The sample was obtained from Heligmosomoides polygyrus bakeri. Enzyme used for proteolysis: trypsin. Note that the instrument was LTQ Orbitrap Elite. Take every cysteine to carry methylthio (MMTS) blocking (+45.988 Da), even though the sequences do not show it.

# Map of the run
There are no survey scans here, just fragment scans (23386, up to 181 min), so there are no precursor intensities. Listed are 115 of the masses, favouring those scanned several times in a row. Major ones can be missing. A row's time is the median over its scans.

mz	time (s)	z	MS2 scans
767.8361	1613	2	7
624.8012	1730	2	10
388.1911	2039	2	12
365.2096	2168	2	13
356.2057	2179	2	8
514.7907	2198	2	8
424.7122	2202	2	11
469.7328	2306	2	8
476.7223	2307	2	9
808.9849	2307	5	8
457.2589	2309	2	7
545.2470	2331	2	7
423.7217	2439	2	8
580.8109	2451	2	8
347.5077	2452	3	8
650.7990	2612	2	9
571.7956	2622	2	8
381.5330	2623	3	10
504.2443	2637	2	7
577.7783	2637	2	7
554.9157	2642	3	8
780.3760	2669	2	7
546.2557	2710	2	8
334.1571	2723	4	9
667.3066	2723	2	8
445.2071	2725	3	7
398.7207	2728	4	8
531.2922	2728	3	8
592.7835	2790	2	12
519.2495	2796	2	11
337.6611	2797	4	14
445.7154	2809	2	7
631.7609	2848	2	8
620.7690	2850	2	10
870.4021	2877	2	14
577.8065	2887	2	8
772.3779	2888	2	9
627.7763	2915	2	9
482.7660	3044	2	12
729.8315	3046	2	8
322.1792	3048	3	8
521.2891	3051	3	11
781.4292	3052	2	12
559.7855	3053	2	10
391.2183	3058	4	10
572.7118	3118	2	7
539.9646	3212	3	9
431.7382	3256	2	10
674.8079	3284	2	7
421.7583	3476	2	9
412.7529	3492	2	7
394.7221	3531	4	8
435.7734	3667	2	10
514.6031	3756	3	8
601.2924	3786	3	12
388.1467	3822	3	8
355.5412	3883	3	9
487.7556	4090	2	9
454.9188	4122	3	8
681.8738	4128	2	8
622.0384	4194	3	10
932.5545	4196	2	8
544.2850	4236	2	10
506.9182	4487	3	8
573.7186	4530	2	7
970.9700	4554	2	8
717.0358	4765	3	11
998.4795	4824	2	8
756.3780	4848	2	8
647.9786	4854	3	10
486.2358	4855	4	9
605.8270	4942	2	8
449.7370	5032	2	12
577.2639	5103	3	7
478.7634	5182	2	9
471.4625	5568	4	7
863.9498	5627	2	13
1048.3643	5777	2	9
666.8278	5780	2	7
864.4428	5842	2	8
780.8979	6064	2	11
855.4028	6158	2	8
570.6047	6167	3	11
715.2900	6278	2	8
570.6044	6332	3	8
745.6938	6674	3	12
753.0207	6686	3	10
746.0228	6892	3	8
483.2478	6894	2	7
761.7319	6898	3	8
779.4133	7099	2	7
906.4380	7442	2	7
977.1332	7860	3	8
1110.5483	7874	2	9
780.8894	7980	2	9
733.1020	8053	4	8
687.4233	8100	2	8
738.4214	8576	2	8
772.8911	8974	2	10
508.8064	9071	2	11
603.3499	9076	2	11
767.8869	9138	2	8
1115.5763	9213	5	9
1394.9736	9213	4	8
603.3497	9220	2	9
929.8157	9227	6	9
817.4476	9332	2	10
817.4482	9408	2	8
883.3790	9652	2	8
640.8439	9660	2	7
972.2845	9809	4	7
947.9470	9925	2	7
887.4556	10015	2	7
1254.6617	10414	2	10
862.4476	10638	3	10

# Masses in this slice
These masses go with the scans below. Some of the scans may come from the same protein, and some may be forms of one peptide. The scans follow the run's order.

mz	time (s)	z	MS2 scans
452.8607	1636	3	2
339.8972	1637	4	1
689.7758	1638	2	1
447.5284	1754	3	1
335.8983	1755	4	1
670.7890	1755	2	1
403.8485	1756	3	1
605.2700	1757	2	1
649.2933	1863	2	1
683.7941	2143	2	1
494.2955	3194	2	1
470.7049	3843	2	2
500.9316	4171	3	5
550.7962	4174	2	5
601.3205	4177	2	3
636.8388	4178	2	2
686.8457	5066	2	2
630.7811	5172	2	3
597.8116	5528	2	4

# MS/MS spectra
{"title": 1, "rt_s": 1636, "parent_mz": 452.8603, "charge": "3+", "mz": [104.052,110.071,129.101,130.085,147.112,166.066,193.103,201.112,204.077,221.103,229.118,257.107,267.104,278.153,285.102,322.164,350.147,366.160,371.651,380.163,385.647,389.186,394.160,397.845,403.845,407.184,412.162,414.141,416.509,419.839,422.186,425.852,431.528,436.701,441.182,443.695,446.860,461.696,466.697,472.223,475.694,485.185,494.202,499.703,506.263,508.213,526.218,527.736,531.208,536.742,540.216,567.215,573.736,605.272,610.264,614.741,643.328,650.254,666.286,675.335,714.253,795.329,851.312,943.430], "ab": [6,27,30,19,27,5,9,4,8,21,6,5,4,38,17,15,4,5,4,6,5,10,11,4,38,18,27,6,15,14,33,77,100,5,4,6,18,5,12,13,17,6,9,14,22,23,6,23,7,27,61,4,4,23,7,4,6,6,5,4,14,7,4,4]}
Proposed peptide: M(+15.99)HEANDHVEMK
How sure: 99%
Lower-ranked matches: none close
Protein: F-BAR domain-containing protein (HPBE_LOCUS9834, A0A3P7ZEG5)
Fragment ions: parent-CH4SO+++ (431.528); b9++ (540.216); y2+ (278.153); y1+ (147.112); y9++ (536.742); imm(H) (110.071); y9-H2O++ (527.736); y10++ (605.272); y4+ (506.263); b2-CH4SO+ (221.103); y1-NH3+ (130.085); parent-H2O+++ (446.860); b2+ (285.102); b8++ (475.694); y5++ (322.164); b6+ (714.253); y8++ (472.223); b8-H2O++ (466.697); y3-H2O+ (389.186); b9-H2O++ (531.208); b6-CH4SO+ (650.254); y5+ (643.328); internal VE (229.118); imm(M) (104.052); b3+ (414.141); b4+ (485.185); a2+ (257.107); y7++ (436.701); b7+ (851.312); b3-CH4SO+ (350.147); y8+ (943.430)

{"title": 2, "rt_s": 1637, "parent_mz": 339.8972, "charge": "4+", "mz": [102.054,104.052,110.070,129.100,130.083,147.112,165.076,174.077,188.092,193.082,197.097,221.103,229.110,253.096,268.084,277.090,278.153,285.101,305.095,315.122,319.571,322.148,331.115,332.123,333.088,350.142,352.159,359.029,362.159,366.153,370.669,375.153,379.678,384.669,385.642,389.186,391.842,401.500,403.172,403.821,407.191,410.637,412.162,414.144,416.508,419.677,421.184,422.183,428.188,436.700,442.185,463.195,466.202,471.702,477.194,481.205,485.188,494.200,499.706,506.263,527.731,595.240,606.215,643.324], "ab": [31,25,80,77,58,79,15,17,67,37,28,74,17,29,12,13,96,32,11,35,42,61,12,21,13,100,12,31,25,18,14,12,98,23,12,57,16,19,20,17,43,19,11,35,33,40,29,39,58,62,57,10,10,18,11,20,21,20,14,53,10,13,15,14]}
The same neutral mass as scan 1, in a different charge state and at about the same time. Shared peaks include that scan's b2+, b3+, y1+, y2+, y4+, y5+ and y7++.
Proposed peptide: M(+15.99)HEANDHVEMK
How sure: 99%
Lower-ranked matches: none close
Protein: F-BAR domain-containing protein (HPBE_LOCUS9834, A0A3P7ZEG5)
Fragment ions: y6++ (379.678); y2+ (278.153); imm(H) (110.070); y1+ (147.112); b2-CH4SO+ (221.103); y7++ (436.700); y7-NH3++ (428.188); y3-H2O+ (389.186); y4+ (506.263); y3+ (407.191); b3+ (414.144); b2+ (285.101); imm(E) (102.054); b4-CH4SO+ (421.184); imm(M) (104.052); internal DHVE (481.205); y6-H2O++ (370.669); y5+ (643.324); internal DHV (352.159); y9-H2O++ (527.731); internal NDHV (466.202)

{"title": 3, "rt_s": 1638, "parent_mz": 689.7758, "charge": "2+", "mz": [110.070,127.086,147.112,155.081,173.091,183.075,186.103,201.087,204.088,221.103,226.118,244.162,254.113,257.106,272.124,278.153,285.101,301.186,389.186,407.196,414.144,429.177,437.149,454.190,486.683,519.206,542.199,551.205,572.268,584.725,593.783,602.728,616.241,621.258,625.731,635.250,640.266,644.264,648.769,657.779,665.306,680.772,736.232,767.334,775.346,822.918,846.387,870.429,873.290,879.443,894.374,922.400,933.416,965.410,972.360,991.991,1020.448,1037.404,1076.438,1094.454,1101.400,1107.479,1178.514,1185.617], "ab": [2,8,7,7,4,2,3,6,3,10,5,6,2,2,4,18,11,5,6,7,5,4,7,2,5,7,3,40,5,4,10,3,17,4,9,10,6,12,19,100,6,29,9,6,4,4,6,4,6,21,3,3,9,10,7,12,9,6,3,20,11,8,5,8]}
Against scan 2, this peptide measures about 21.98 Da heavier. Shared peaks include scan 2's b2+, b3+, y1+, y2+ and y3+.
Proposed peptide: M(+15.99)HEANDHVEMK with a sodium ion in place of a proton (+21.982 Da) (unlocalised)
How sure: 90%
Lower-ranked matches: none close
Protein: F-BAR domain-containing protein (HPBE_LOCUS9834, A0A3P7ZEG5)
Fragment ions: parent-CH4SO++ (657.779); b9++ (551.205); parent-H2O++ (680.772); y9+ (1094.454); y2+ (278.153); b2+ (285.101); b9+ (1101.400); y8+ (965.410); b2-CH4SO+ (221.103); b6+ (736.232); y3+ (407.196); y1+ (147.112); b8+ (972.360); b7++ (437.149); b9-CH4SO+ (1037.404); y3-H2O+ (389.186); b7+ (873.290); b3+ (414.144); b8++ (486.683); y9-H2O+ (1076.438); b9-H2O++ (542.199); y7+ (894.374); a2+ (257.106); imm(H) (110.070)

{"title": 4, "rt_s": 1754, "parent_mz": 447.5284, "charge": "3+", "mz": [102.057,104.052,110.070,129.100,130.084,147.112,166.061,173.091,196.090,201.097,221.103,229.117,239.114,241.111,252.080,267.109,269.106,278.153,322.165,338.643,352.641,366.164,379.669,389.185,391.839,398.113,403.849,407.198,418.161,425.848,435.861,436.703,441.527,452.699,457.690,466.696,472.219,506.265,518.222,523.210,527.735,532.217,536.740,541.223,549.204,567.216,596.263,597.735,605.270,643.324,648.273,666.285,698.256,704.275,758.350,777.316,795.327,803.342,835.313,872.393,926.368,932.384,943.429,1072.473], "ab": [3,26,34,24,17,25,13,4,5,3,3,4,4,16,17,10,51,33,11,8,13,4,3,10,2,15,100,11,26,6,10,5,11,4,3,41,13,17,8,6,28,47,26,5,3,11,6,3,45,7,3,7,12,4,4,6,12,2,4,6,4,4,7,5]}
Against scan 1, this peptide measures about 16.00 Da lighter. The peaks in common include that scan's y4+, y5+, y5++, y7++, y8+, y8++, y9++ and y10++. Moved by the same mass, divided by the ion's charge: that scan's b2+ to 269.106, b6+ to 698.256, b7+ to 835.313, b9++ to 532.217.
Proposed peptide: MHEANDHVEMK
How sure: 99%
Lower-ranked matches: none close
Protein: F-BAR domain-containing protein (HPBE_LOCUS9834, A0A3P7ZEG5)
Fragment ions: y10+++ (403.849); b2+ (269.106); b9++ (532.217); y10++ (605.270); imm(H) (110.070); y2+ (278.153); y9-H2O++ (527.735); y9++ (536.740); imm(M) (104.052); b7++ (418.161); y1+ (147.112); y1-NH3+ (130.084); y4+ (506.265); a2+ (241.111); y8++ (472.219); b6+ (698.256); parent-H2O+++ (441.527); y5++ (322.165); y3+ (407.198); y3-H2O+ (389.185); internal HE (267.109); y5+ (643.324); y8+ (943.429); y7+ (872.393); b9-H2O++ (523.210); y10-H2O++ (596.263); y7++ (436.703); y9+ (1072.473); internal VE (229.117); b7+ (835.313); y6+ (758.350); internal HE-CO (239.114); b10++ (597.735)

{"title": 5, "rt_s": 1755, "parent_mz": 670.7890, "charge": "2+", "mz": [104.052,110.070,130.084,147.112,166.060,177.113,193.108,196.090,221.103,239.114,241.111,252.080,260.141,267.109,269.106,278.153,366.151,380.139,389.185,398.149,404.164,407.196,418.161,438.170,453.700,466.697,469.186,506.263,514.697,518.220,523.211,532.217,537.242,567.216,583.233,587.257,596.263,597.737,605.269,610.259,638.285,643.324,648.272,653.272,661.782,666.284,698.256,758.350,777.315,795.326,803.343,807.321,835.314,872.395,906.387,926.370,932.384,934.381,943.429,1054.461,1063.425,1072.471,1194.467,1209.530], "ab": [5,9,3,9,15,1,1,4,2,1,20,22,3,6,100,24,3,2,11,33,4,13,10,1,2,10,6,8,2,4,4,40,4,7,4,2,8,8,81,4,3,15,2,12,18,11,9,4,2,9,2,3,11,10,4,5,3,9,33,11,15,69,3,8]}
Same neutral mass as scan 4, at another charge and at about the same time. Shared peaks include scan 4's y3+, y4+, y5+, y6+, y7+, y8+, y9+ and y10++.
Proposed peptide: MHEANDHVEMK
How sure: 99%
Lower-ranked matches: none close
Protein: F-BAR domain-containing protein (HPBE_LOCUS9834, A0A3P7ZEG5)
Fragment ions: b2+ (269.106); y10++ (605.269); y9+ (1072.471); b9++ (532.217); y8+ (943.429); b3+ (398.149); y2+ (278.153); a2+ (241.111); parent-H2O++ (661.782); y5+ (643.324); b9+ (1063.425); y3+ (407.196); y3-H2O+ (389.185); y9-H2O+ (1054.461); b7+ (835.314); y7+ (872.395); b7++ (418.161); y1+ (147.112); b6+ (698.256); imm(H) (110.070); b8+ (934.381); b10++ (597.737); y4+ (506.263); y10-H2O++ (596.263); y10+ (1209.530); internal HE (267.109); b4+ (469.186); imm(M) (104.052); y6+ (758.350); a8+ (906.387); b9-H2O++ (523.211); b5+ (583.233); a7+ (807.321); b10+ (1194.467); y1-NH3+ (130.084); y2-H2O+ (260.141); b3-H2O+ (380.139); internal HE-CO (239.114); internal ANDH (438.170)

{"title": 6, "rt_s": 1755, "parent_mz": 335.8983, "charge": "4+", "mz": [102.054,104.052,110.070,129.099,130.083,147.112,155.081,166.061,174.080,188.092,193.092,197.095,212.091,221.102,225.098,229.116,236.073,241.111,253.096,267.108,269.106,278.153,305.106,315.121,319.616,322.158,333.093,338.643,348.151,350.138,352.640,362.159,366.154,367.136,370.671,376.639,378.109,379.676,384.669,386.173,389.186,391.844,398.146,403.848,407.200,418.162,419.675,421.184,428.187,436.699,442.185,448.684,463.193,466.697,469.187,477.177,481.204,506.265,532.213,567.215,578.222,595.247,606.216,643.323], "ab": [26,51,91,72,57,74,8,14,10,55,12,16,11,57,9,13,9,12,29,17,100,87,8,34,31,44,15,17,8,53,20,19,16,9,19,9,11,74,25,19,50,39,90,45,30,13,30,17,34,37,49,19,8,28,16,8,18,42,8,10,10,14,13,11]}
Same neutral mass as scan 5, at another charge and at about the same time. Recurring here: scan 5's b4+, b7++, b9++, y1+, y2+, y3+, y4+ and y5+.
Proposed peptide: MHEANDHVEMK
How sure: 99%
Lower-ranked matches: none close
Protein: F-BAR domain-containing protein (HPBE_LOCUS9834, A0A3P7ZEG5)
Fragment ions: b2+ (269.106); imm(H) (110.070); b3+ (398.146); y2+ (278.153); y1+ (147.112); y6++ (379.676); imm(M) (104.052); y3-H2O+ (389.186); y10+++ (403.848); y4+ (506.265); y7++ (436.699); y7-NH3++ (428.187); y3+ (407.200); imm(E) (102.054); y6-H2O++ (370.671); internal DHVE (481.204); internal HE (267.108); b4+ (469.187); b7++ (418.162); internal VE (229.116); a2+ (241.111); y5+ (643.323); internal NDH (367.136); b9++ (532.213)

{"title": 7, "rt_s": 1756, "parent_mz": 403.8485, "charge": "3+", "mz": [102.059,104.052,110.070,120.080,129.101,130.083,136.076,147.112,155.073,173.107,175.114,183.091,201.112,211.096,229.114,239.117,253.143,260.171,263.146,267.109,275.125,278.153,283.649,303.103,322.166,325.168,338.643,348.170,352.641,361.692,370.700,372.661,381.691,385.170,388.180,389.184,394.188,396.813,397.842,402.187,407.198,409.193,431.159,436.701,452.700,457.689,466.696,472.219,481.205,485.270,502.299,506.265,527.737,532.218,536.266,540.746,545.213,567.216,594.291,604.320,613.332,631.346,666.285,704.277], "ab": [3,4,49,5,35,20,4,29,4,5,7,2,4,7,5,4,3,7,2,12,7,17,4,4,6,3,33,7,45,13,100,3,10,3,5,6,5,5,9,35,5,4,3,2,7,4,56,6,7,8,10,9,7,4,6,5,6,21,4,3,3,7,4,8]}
Against scan 4, this peptide measures about 131.04 Da lighter. Shared peaks include scan 4's y1+, y2+, y3+, y4+, y5++, y7++ and y8++. Moved by the same mass, divided by the ion's charge: scan 4's b6+ to 567.216 (b5+ here), b7+ to 704.277 (b6+ here), b7++ to 352.641 (b6++ here), b9++ to 466.696 (b8++ here), b10++ to 532.218 (b9++ here).
Proposed peptide: HEANDHVEMK
How sure: 99%
Lower-ranked matches: none close
Protein: F-BAR domain-containing protein (HPBE_LOCUS9834, A0A3P7ZEG5)
Fragment ions: b8++ (466.696); imm(H) (110.070); b6++ (352.641); y1+ (147.112); b5+ (567.216); y2+ (278.153); b2+ (267.109); y4+ (506.265); parent-H2O+++ (397.842); b6+ (704.277); y9-H2O++ (527.737); internal DHVE (481.205); y3-H2O+ (389.184); y5++ (322.166); y8++ (472.219); y3+ (407.198); b8-H2O++ (457.689); a2+ (239.117); imm(M) (104.052); b9++ (532.218); y7++ (436.701)

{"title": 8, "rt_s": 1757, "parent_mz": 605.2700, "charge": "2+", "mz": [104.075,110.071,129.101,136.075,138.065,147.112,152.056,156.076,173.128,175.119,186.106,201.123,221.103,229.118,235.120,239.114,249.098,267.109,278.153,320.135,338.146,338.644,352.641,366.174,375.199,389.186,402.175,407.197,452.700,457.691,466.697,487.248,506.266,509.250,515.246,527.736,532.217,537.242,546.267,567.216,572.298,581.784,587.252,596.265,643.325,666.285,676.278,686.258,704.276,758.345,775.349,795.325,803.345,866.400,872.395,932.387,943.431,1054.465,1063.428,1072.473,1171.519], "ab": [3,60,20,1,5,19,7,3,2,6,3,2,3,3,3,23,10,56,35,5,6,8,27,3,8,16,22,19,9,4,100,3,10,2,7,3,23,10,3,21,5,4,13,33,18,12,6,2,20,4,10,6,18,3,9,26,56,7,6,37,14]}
Same neutral mass as scan 7, in a different charge state and at about the same time. Recurring here: scan 7's b6+, b6++, b8++, b9++, y1+, y2+, y3+ and y4+.
Proposed peptide: HEANDHVEMK
How sure: 99%
Lower-ranked matches: none close
Protein: F-BAR domain-containing protein (HPBE_LOCUS9834, A0A3P7ZEG5)
Fragment ions: b8++ (466.697); imm(H) (110.071); y8+ (943.431); b2+ (267.109); y9+ (1072.473); y2+ (278.153); parent-H2O++ (596.265); b6++ (352.641); b8+ (932.387); a2+ (239.114); b9++ (532.217); b7++ (402.175); b5+ (567.216); y1-H2O+ (129.101); b6+ (704.276); y3+ (407.197); y1+ (147.112); y5+ (643.325); b7+ (803.345); y3-H2O+ (389.186); y4+ (506.266); b2-H2O+ (249.098); a7+ (775.349); y7+ (872.395); y9-H2O+ (1054.465); a6+ (676.278); b3+ (338.146); b9+ (1063.428); b3-H2O+ (320.135); b8-H2O++ (457.691); y6+ (758.345); y9-H2O++ (527.736); internal VE (229.118); b6-H2O+ (686.258); internal VE-CO (201.123)

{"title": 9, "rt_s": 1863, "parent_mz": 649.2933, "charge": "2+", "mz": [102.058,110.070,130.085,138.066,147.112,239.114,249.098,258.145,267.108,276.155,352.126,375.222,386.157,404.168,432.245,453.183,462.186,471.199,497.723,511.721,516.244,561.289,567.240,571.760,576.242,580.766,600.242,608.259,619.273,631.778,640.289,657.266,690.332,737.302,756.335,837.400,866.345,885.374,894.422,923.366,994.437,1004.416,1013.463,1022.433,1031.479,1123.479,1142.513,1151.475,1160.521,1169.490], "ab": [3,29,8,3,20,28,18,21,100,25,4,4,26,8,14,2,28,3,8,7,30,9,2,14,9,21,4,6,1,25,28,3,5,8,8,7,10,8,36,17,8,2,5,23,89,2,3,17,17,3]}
Proposed peptide: HEHGFEEGVEK
How sure: 99%
Lower-ranked matches: none close
Protein: F-BAR domain-containing protein (HPBE_LOCUS9834, A0A3P7ZEG5)
Fragment ions: b2+ (267.108); y9+ (1031.479); y8+ (894.422); y9++ (516.244); imm(H) (110.070); parent-H2O++ (640.289); a2+ (239.114); b8++ (462.186); b3-H2O+ (386.157); y2+ (276.155); b9+ (1022.433); y10++ (580.766); y2-H2O+ (258.145); y1+ (147.112); b2-H2O+ (249.098); y10+ (1160.521); b10+ (1151.475); b8+ (923.366); y4+ (432.245); y10-H2O++ (571.760); b7+ (866.345); y5+ (561.289); b10++ (576.242); a9+ (994.437); b6+ (737.302); y1-NH3+ (130.085); b3+ (404.168); b9++ (511.721); y7+ (837.400); b5+ (608.259); y9-H2O+ (1013.463); y6+ (690.332); y3+ (375.222); y10-H2O+ (1142.513); internal EHGF (471.199); b8-H2O++ (453.183); a10+ (1123.479); b9-H2O+ (1004.416); b10-H2O++ (567.240)

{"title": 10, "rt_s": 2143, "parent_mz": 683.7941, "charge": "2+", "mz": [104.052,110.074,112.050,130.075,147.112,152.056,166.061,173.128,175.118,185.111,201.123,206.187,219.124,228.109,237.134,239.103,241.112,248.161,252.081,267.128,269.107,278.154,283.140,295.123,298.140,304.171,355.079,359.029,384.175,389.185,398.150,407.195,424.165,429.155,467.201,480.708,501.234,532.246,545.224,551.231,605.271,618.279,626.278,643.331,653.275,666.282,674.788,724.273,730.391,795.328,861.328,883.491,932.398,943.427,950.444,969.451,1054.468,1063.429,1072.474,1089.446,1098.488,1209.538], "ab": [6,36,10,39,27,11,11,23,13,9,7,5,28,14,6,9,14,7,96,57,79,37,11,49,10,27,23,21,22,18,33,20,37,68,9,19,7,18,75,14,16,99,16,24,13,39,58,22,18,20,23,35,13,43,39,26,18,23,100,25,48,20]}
Compared with scan 6, this peptide measures about 26.01 Da heavier. The peaks in common include that scan's y1+, y2+, y3+ and y5+. Shifted by that mass, divided by the ion's charge: scan 6's b2+ to 295.123, b3+ to 424.165, b9++ to 545.224.
Proposed peptide: (+26.02)-MHEANDHVEMK
How sure: 75%
Lower-ranked matches: none close
Protein: F-BAR domain-containing protein (HPBE_LOCUS9834, A0A3P7ZEG5), if the peptide is right
Fragment ions: y9+ (1072.474); b9++ (545.224); parent-H2O++ (674.788); a2+ (267.128); b2+ (295.123); y8+ (943.427); y2+ (278.154); b3+ (424.165); y1+ (147.112); b9+ (1089.446); y5+ (643.331); b7+ (861.328); b6+ (724.273); y3+ (407.195); y10+ (1209.538); b8++ (480.708); y3-H2O+ (389.185); y9-H2O+ (1054.468); y10++ (605.271); imm(M) (104.052)

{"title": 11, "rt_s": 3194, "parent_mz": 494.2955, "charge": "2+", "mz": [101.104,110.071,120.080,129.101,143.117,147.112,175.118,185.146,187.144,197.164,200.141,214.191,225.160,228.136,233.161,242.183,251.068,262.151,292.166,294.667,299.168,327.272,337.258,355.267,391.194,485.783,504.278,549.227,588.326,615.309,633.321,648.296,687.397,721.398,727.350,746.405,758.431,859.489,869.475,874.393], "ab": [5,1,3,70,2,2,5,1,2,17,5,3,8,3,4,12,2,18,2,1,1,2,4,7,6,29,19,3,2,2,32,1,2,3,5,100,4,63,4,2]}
Proposed peptide: KLLELESR
How sure: 99%
Lower-ranked matches: none close
Protein: F-BAR domain-containing protein (HPBE_LOCUS9834, A0A3P7ZEG5)
Fragment ions: y6+ (746.405); y7+ (859.489); y5+ (633.321); parent-NH3++ (485.783); y4+ (504.278); y2+ (262.151); b2+ (242.183); b2-NH3+ (225.160); b3+ (355.267); y3+ (391.194); y1+ (175.118); b3-H2O+ (337.258); a2+ (214.191); y5-H2O+ (615.309); a3+ (327.272)

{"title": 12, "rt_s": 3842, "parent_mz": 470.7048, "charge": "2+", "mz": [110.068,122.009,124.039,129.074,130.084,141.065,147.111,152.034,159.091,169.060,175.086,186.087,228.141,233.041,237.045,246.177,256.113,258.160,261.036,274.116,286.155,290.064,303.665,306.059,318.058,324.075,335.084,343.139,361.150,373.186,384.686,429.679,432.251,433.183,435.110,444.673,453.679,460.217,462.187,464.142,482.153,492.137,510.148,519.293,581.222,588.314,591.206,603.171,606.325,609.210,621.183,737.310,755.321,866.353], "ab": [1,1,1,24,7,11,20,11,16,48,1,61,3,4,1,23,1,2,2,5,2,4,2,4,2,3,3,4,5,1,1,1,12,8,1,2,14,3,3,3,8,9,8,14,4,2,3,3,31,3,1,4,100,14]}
Proposed peptide: GQCSSWVK
How sure: 98%
Lower-ranked matches: none close
Protein: F-BAR domain-containing protein (HPBE_LOCUS9834, A0A3P7ZEG5)
Fragment ions: y6+ (755.321); b2+ (186.087); b2-NH3+ (169.060); y5+ (606.325); y2+ (246.177); y1+ (147.111); imm(W) (159.091); y4+ (519.293); y7-NH3+ (866.353); internal CSSW (510.148); y7-H2O++ (433.183); y1-NH3+ (130.084); internal SSW (361.150); internal SW (274.116); internal SSW-H2O (343.139); y6-H2O+ (737.310); b3+ (335.084); parent-NH3++ (462.187); internal SSWV (460.217); y5++ (303.665); b3-NH3+ (318.058); internal WV-CO (258.160); internal WV (286.155); y5-H2O+ (588.314); internal SWV (373.186)

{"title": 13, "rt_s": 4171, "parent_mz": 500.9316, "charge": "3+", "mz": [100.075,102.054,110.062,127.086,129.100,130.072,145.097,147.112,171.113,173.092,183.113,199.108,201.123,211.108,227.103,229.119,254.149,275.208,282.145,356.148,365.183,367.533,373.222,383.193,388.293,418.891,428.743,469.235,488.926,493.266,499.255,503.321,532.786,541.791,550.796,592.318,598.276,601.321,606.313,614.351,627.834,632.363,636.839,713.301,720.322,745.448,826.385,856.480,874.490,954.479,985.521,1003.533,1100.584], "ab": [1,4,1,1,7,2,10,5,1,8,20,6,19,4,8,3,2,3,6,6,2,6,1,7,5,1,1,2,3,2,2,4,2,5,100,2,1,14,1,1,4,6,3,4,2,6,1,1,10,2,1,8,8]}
Proposed peptide: EVATPEELEDLKK
How sure: 99%
Lower-ranked matches: none close
Protein: F-BAR domain-containing protein (HPBE_LOCUS9834, A0A3P7ZEG5)
Fragment ions: y9++ (550.796); a2+ (201.123); y10++ (601.321); y7+ (874.490); internal AT-CO (145.097); internal PE (227.103); y9+ (1100.584); y8+ (1003.533); internal AT (173.092); b4-H2O+ (383.193); b3-H2O+ (282.145); y5+ (632.363); internal TP (199.108); internal PEE (356.148); y6+ (745.448); y9-H2O++ (541.791); y1+ (147.112); y3+ (388.293); y11-H2O++ (627.834); b2-H2O+ (211.108); internal PEELED (713.301); y4+ (503.321); a1+ (102.054); b2+ (229.119); y11++ (636.839); y2+ (275.208); y8-H2O++ (493.266); y10-H2O++ (592.318); internal PEELE (598.276); y7-H2O+ (856.480); internal VA (171.113); y5-H2O+ (614.351); y8-H2O+ (985.521); y7-H2O++ (428.743)

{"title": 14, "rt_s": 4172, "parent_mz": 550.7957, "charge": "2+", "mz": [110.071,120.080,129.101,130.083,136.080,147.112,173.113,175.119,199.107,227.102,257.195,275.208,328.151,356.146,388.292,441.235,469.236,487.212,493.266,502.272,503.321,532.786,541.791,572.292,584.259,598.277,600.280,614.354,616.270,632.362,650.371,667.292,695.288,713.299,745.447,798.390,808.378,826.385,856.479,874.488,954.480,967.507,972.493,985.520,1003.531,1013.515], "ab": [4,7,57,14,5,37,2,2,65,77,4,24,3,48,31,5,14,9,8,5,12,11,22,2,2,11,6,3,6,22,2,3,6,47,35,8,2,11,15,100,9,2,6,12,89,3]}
Relative to scan 13, the neutral mass is about 400.20 Da lighter. Shared peaks include that scan's y1+, y2+, y3+, y4+, y5+, y6+, y7+ and y8+.
Proposed peptide: PEELEDLKK
How sure: 99%
Lower-ranked matches: none close
Protein: F-BAR domain-containing protein (HPBE_LOCUS9834, A0A3P7ZEG5)
Fragment ions: y7+ (874.488); y8+ (1003.531); b2+ (227.102); a2+ (199.107); y1-H2O+ (129.101); b3+ (356.146); b6+ (713.299); y1+ (147.112); y6+ (745.447); y3+ (388.292); y2+ (275.208); parent-H2O++ (541.791); y5+ (632.362); y7-H2O+ (856.479); y4+ (503.321); y8-H2O+ (985.520); b5+ (598.277); b7+ (826.385); b8+ (954.480); y8-H2O++ (493.266); a7+ (798.390); b6-H2O+ (695.288); y8++ (502.272); a3+ (328.151); y5-H2O+ (614.354); b7-H2O+ (808.378)

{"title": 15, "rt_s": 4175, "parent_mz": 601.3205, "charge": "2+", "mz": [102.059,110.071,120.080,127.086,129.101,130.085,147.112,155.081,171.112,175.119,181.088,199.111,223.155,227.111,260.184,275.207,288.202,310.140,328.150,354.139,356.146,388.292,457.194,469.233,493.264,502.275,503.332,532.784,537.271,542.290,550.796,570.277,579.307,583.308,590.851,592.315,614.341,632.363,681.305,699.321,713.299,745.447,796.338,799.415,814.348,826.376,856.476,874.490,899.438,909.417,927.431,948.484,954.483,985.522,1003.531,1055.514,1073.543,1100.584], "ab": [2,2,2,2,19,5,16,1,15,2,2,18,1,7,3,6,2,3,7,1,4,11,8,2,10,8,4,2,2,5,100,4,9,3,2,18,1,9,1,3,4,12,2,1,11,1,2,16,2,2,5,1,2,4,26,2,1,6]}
Relative to scan 14, the neutral mass is about 101.05 Da heavier. The peaks in common include scan 14's y1+, y2+, y3+, y5+, y6+, y7+ and y8+. Moved by the same mass: that scan's b2+ to 328.150 (b3+ here), b3+ to 457.194 (b4+ here), b5+ to 699.321 (b6+ here), b6+ to 814.348 (b7+ here), b7+ to 927.431 (b8+ here).
Proposed peptide: TPEELEDLKK
How sure: 99%
Lower-ranked matches: none close
Protein: F-BAR domain-containing protein (HPBE_LOCUS9834, A0A3P7ZEG5)
Fragment ions: y9++ (550.796); y8+ (1003.531); y1-H2O+ (129.101); parent-H2O++ (592.315); y1+ (147.112); y7+ (874.490); a2+ (171.112); y6+ (745.447); b7+ (814.348); y3+ (388.292); y8-H2O++ (493.264); y5+ (632.363); b4+ (457.194); b3+ (328.150); y2+ (275.207); y9+ (1100.584); y1-NH3+ (130.085); b8+ (927.431); y8-H2O+ (985.522); internal PEE (356.146); internal PEELED (713.299); b5+ (570.277); b3-H2O+ (310.140); b6+ (699.321); b8-H2O+ (909.417); y7-H2O+ (856.476); b7-H2O+ (796.338); internal PEEL (469.233); a8+ (899.438); b6-H2O+ (681.305)

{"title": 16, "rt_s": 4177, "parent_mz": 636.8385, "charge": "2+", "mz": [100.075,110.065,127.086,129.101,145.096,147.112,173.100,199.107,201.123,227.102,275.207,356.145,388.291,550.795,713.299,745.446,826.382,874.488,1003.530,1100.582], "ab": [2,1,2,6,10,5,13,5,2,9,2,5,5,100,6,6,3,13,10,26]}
Relative to scan 15, this peptide measures about 71.04 Da heavier. The peaks in common include that scan's y1+, y2+, y3+, y6+, y7+, y8+, y9+ and y9++.
Proposed peptide: ATPEELEDLKK
How sure: 99%
Lower-ranked matches: none close
Protein: F-BAR domain-containing protein (HPBE_LOCUS9834, A0A3P7ZEG5)
Fragment ions: y9++ (550.795); y9+ (1100.582); y7+ (874.488); y8+ (1003.530); a2+ (145.096); internal PE (227.102); internal PEELED (713.299); y6+ (745.446); y1-H2O+ (129.101); y1+ (147.112); internal PEE (356.145); internal TP (199.107); y3+ (388.291); y2+ (275.207)

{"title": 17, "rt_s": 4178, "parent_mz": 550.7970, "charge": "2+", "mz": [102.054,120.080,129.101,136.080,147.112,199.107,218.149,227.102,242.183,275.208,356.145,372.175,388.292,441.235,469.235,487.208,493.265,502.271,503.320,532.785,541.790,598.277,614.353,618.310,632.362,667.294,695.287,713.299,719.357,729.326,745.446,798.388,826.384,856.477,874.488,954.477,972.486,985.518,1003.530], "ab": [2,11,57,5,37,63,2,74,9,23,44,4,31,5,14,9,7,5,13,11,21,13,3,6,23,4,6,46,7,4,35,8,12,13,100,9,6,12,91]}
Same precursor as scan 14 and at about the same time. The peaks in common include that scan's y2+, y3+, y4+, y5+, y6+, y7+, y8+ and y8++.
Proposed peptide: PEELEDLKK
How sure: 99%
Lower-ranked matches: none close
Protein: F-BAR domain-containing protein (HPBE_LOCUS9834, A0A3P7ZEG5)
Fragment ions: y7+ (874.488); y8+ (1003.530); b2+ (227.102); a2+ (199.107); y1-H2O+ (129.101); b6+ (713.299); b3+ (356.145); y1+ (147.112); y6+ (745.446); y3+ (388.292); y2+ (275.208); y5+ (632.362); parent-H2O++ (541.790); b5+ (598.277); y7-H2O+ (856.477); y4+ (503.320); b7+ (826.384); y8-H2O+ (985.518); b8+ (954.477); a7+ (798.388); y8-H2O++ (493.265); b6-H2O+ (695.287); y8++ (502.271); internal EEL (372.175); y5-H2O+ (614.353); imm(E) (102.054)

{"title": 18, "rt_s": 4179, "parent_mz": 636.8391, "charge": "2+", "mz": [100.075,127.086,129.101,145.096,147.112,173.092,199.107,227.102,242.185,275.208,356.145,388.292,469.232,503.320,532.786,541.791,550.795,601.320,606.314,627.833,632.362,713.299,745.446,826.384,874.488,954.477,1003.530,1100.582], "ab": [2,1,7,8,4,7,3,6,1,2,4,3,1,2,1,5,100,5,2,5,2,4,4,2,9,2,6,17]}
Same precursor as scan 16 and at about the same time. Recurring here: that scan's y1+, y2+, y3+, y6+, y7+, y8+, y9+ and y9++.
Proposed peptide: ATPEELEDLKK
How sure: 99%
Lower-ranked matches: none close
Protein: F-BAR domain-containing protein (HPBE_LOCUS9834, A0A3P7ZEG5)
Fragment ions: y9++ (550.795); y9+ (1100.582); y7+ (874.488); a2+ (145.096); b2+ (173.092); y1-H2O+ (129.101); y8+ (1003.530); internal PE (227.102); parent-H2O++ (627.833); y10++ (601.320); y9-H2O++ (541.791); y6+ (745.446); internal PEELED (713.299); y1+ (147.112); internal PEE (356.145); internal TP (199.107); y3+ (388.292); y5+ (632.362); y4+ (503.320); y2+ (275.208); internal PEEL (469.232); internal LK (242.185)

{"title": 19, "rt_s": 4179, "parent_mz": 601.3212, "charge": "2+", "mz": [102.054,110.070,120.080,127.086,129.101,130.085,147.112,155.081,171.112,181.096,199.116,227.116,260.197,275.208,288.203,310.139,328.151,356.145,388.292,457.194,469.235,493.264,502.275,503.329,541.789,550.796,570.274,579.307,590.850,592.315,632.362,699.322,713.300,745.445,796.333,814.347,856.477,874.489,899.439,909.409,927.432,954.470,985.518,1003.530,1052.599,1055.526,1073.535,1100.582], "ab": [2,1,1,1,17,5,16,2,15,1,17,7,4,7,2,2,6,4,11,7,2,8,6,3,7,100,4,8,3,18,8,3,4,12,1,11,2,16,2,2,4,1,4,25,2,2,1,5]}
Same precursor as scan 15 and at about the same time. Shared peaks include that scan's y2+, y3+, y5+, y6+, y7+, y8+, y9+ and y9++.
Proposed peptide: TPEELEDLKK
How sure: 99%
Lower-ranked matches: none close
Protein: F-BAR domain-containing protein (HPBE_LOCUS9834, A0A3P7ZEG5)
Fragment ions: y9++ (550.796); y8+ (1003.530); parent-H2O++ (592.315); y1-H2O+ (129.101); y7+ (874.489); y1+ (147.112); a2+ (171.112); y6+ (745.445); b7+ (814.347); y3+ (388.292); y8-H2O++ (493.264); y5+ (632.362); b4+ (457.194); y9-H2O++ (541.789); y2+ (275.208); b3+ (328.151); y1-NH3+ (130.085); y9+ (1100.582); b5+ (570.274); internal PEELED (713.300); internal PEE (356.145); b8+ (927.432); y8-H2O+ (985.518); b6+ (699.322); imm(E) (102.054); y7-H2O+ (856.477); b3-H2O+ (310.139); b9+ (1055.526); a8+ (899.439); b7-H2O+ (796.333); b2-H2O+ (181.096)

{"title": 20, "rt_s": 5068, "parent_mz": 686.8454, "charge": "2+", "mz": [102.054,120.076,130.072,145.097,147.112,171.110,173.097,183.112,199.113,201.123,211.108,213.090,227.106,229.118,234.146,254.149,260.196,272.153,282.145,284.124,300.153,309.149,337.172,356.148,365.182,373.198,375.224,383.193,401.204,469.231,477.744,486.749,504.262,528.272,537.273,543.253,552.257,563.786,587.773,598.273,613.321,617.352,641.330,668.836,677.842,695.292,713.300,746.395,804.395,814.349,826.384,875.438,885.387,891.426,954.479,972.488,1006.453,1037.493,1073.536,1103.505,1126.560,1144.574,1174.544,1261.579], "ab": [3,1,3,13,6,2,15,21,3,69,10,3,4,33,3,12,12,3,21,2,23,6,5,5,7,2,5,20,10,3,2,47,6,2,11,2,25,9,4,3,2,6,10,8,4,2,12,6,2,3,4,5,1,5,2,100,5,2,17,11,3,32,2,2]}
Compared with scan 13, this peptide measures about 128.10 Da lighter. The peaks in common include scan 13's b2+ and y1+. Moved by the same mass: that scan's y3+ to 260.196 (y2+ here), y4+ to 375.224 (y3+ here), y5+ to 504.262 (y4+ here), y6+ to 617.352 (y5+ here), y7+ to 746.395 (y6+ here).
Proposed peptide: EVATPEELEDLK
How sure: 99%
Lower-ranked matches: none close
Protein: F-BAR domain-containing protein (HPBE_LOCUS9834, A0A3P7ZEG5)
Fragment ions: y8+ (972.488); a2+ (201.123); y8++ (486.749); b2+ (229.118); y10+ (1144.574); b3+ (300.153); b3-H2O+ (282.145); b4-H2O+ (383.193); y9+ (1073.536); y2+ (260.196); internal PEELED (713.300); y9++ (537.273); b2-H2O+ (211.108); b4+ (401.204); y10-H2O++ (563.786); y6-NH3++ (365.182); y6+ (746.395); y1+ (147.112); y4+ (504.262); y5+ (617.352); internal PEE (356.148); y7+ (875.438); y3+ (375.224); parent-H2O++ (677.842); y10-H2O+ (1126.560); internal PEELE (598.273); a1+ (102.054); internal PEEL (469.231); y8-H2O+ (954.479); y8-H2O++ (477.744); y9-H2O++ (528.272); y11-H2O++ (613.321)

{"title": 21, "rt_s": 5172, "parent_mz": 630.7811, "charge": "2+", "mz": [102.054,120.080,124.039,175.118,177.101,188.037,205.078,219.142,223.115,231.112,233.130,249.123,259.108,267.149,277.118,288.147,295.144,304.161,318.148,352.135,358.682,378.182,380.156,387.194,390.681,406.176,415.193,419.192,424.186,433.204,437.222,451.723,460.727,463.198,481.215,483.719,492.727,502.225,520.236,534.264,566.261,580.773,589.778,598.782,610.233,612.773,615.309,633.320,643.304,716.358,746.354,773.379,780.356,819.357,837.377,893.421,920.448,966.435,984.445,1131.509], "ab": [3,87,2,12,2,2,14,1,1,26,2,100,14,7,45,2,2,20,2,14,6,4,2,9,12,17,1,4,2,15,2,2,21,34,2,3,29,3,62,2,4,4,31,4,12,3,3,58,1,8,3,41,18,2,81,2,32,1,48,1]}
Proposed peptide: EFFGM(+15.99)LSEER
How sure: 99%
Lower-ranked matches: none close
Protein: F-BAR domain-containing protein (HPBE_LOCUS9834, A0A3P7ZEG5)
Fragment ions: a2+ (249.123); imm(F) (120.080); y7+ (837.377); y4+ (520.236); y5+ (633.320); y8+ (984.445); b2+ (277.118); y7-CH4SO+ (773.379); b4-H2O+ (463.198); y8-CH4SO+ (920.448); y8++ (492.727); y8-CH4SO++ (460.727); y2+ (304.161); y6+ (780.356); b3-H2O+ (406.176); y3+ (433.204); b2-H2O+ (259.108); internal FGM(+15.99) (352.135); b5-H2O+ (610.233); y6++ (390.681); y1+ (175.118); y7-CH4SO++ (387.194); y6-CH4SO+ (716.358); internal FF-CO (267.149); y6-CH4SO++ (358.682); parent-CH4SO++ (598.782); y7++ (419.192); y9++ (566.261); a1+ (102.054); y8-H2O++ (483.719); y4-H2O+ (502.225); y5-H2O+ (615.309); b3+ (424.186); internal FF (295.144); internal GM(+15.99)L (318.148); y9-CH4SO++ (534.264); y3-H2O+ (415.193); y8-H2O+ (966.435); y9+ (1131.509)

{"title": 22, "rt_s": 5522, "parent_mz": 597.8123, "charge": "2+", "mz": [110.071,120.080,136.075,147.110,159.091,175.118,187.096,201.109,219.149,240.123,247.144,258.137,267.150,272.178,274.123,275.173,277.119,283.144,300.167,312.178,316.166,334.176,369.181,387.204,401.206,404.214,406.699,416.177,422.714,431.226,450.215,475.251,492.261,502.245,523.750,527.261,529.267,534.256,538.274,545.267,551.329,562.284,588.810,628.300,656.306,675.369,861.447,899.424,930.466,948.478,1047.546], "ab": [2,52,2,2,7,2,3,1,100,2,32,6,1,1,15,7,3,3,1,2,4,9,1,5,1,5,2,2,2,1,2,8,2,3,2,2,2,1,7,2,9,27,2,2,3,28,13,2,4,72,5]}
Proposed peptide: FVSWLSAEQK
How sure: 99%
Lower-ranked matches: none close
Protein: F-BAR domain-containing protein (HPBE_LOCUS9834, A0A3P7ZEG5)
Fragment ions: a2+ (219.149); y8+ (948.478); imm(F) (120.080); b2+ (247.144); y6+ (675.369); y5+ (562.284); y7+ (861.447); b3+ (334.176); y4+ (475.251); y2+ (275.173); imm(W) (159.091); internal SWL (387.204); y3+ (404.214); y9+ (1047.546); y8-H2O+ (930.466); b3-H2O+ (316.166); b4-H2O+ (502.245); y7-NH3++ (422.714); parent-H2O++ (588.810); internal SAEQ (416.177); internal LSAE (401.206); y7++ (431.226)

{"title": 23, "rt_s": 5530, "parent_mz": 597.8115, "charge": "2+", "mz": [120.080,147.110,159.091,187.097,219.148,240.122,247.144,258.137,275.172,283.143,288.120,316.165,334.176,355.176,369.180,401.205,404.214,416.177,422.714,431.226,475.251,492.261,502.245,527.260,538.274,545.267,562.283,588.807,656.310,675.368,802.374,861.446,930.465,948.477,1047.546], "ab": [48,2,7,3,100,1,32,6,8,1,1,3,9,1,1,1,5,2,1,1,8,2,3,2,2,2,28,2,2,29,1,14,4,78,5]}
Same precursor as scan 22 and at about the same time. The peaks in common include that scan's y3+, y4+, y5+, y6+, y7+, y7++, y8+ and y9+.
Proposed peptide: FVSWLSAEQK
How sure: 99%
Lower-ranked matches: none close
Protein: F-BAR domain-containing protein (HPBE_LOCUS9834, A0A3P7ZEG5)
Fragment ions: a2+ (219.148); y8+ (948.477); imm(F) (120.080); b2+ (247.144); y6+ (675.368); y5+ (562.283); y7+ (861.446); b3+ (334.176); y4+ (475.251); y2+ (275.172); imm(W) (159.091); y9+ (1047.546); y3+ (404.214); y8-H2O+ (930.465); b3-H2O+ (316.165); b4-H2O+ (502.245); internal SAEQ (416.177); parent-H2O++ (588.807); y7-NH3++ (422.714); y7++ (431.226); internal SAE (288.120); internal LSAE (401.205)

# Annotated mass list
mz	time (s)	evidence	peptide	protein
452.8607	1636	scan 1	M(+15.99)HEANDHVEMK	F-BAR domain-containing protein (A0A3P7ZEG5)
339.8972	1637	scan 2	M(+15.99)HEANDHVEMK	F-BAR domain-containing protein (A0A3P7ZEG5)
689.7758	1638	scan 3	M(+15.99)HEANDHVEMK with a sodium ion in place of a proton (+21.982 Da); the site is not settled	F-BAR domain-containing protein (A0A3P7ZEG5)
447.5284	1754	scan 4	MHEANDHVEMK	F-BAR domain-containing protein (A0A3P7ZEG5)
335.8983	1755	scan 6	MHEANDHVEMK	F-BAR domain-containing protein (A0A3P7ZEG5)
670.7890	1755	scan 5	MHEANDHVEMK	F-BAR domain-containing protein (A0A3P7ZEG5)
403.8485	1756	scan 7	HEANDHVEMK	F-BAR domain-containing protein (A0A3P7ZEG5)
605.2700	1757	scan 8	HEANDHVEMK	F-BAR domain-containing protein (A0A3P7ZEG5)
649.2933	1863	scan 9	HEHGFEEGVEK	F-BAR domain-containing protein (A0A3P7ZEG5)
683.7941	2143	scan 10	(+26.02)-MHEANDHVEMK (uncertain)	F-BAR domain-containing protein (A0A3P7ZEG5), if the peptide is right
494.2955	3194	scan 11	KLLELESR	F-BAR domain-containing protein (A0A3P7ZEG5)
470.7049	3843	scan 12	GQCSSWVK	F-BAR domain-containing protein (A0A3P7ZEG5)
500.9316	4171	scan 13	EVATPEELEDLKK	F-BAR domain-containing protein (A0A3P7ZEG5)
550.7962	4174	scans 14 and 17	PEELEDLKK	F-BAR domain-containing protein (A0A3P7ZEG5)
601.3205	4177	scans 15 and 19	TPEELEDLKK	F-BAR domain-containing protein (A0A3P7ZEG5)
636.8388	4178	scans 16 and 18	ATPEELEDLKK	F-BAR domain-containing protein (A0A3P7ZEG5)
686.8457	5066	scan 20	EVATPEELEDLK	F-BAR domain-containing protein (A0A3P7ZEG5)
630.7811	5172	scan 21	EFFGM(+15.99)LSEER	F-BAR domain-containing protein (A0A3P7ZEG5)
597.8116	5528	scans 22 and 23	FVSWLSAEQK	F-BAR domain-containing protein (A0A3P7ZEG5)

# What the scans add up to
- Scans 1, 2, 3, 4, 5, 6, 7, 8, 9, 11, 12, 13, 14, 15, 16, 17, 18, 19, 20, 21, 22 and 23: 12 peptides of F-BAR domain-containing protein (HPBE_LOCUS9834, A0A3P7ZEG5). These scans cover residues 456-465, 475-506, 508-515 and 547-567 of its 1629 residues. Scan 10 may belong here too.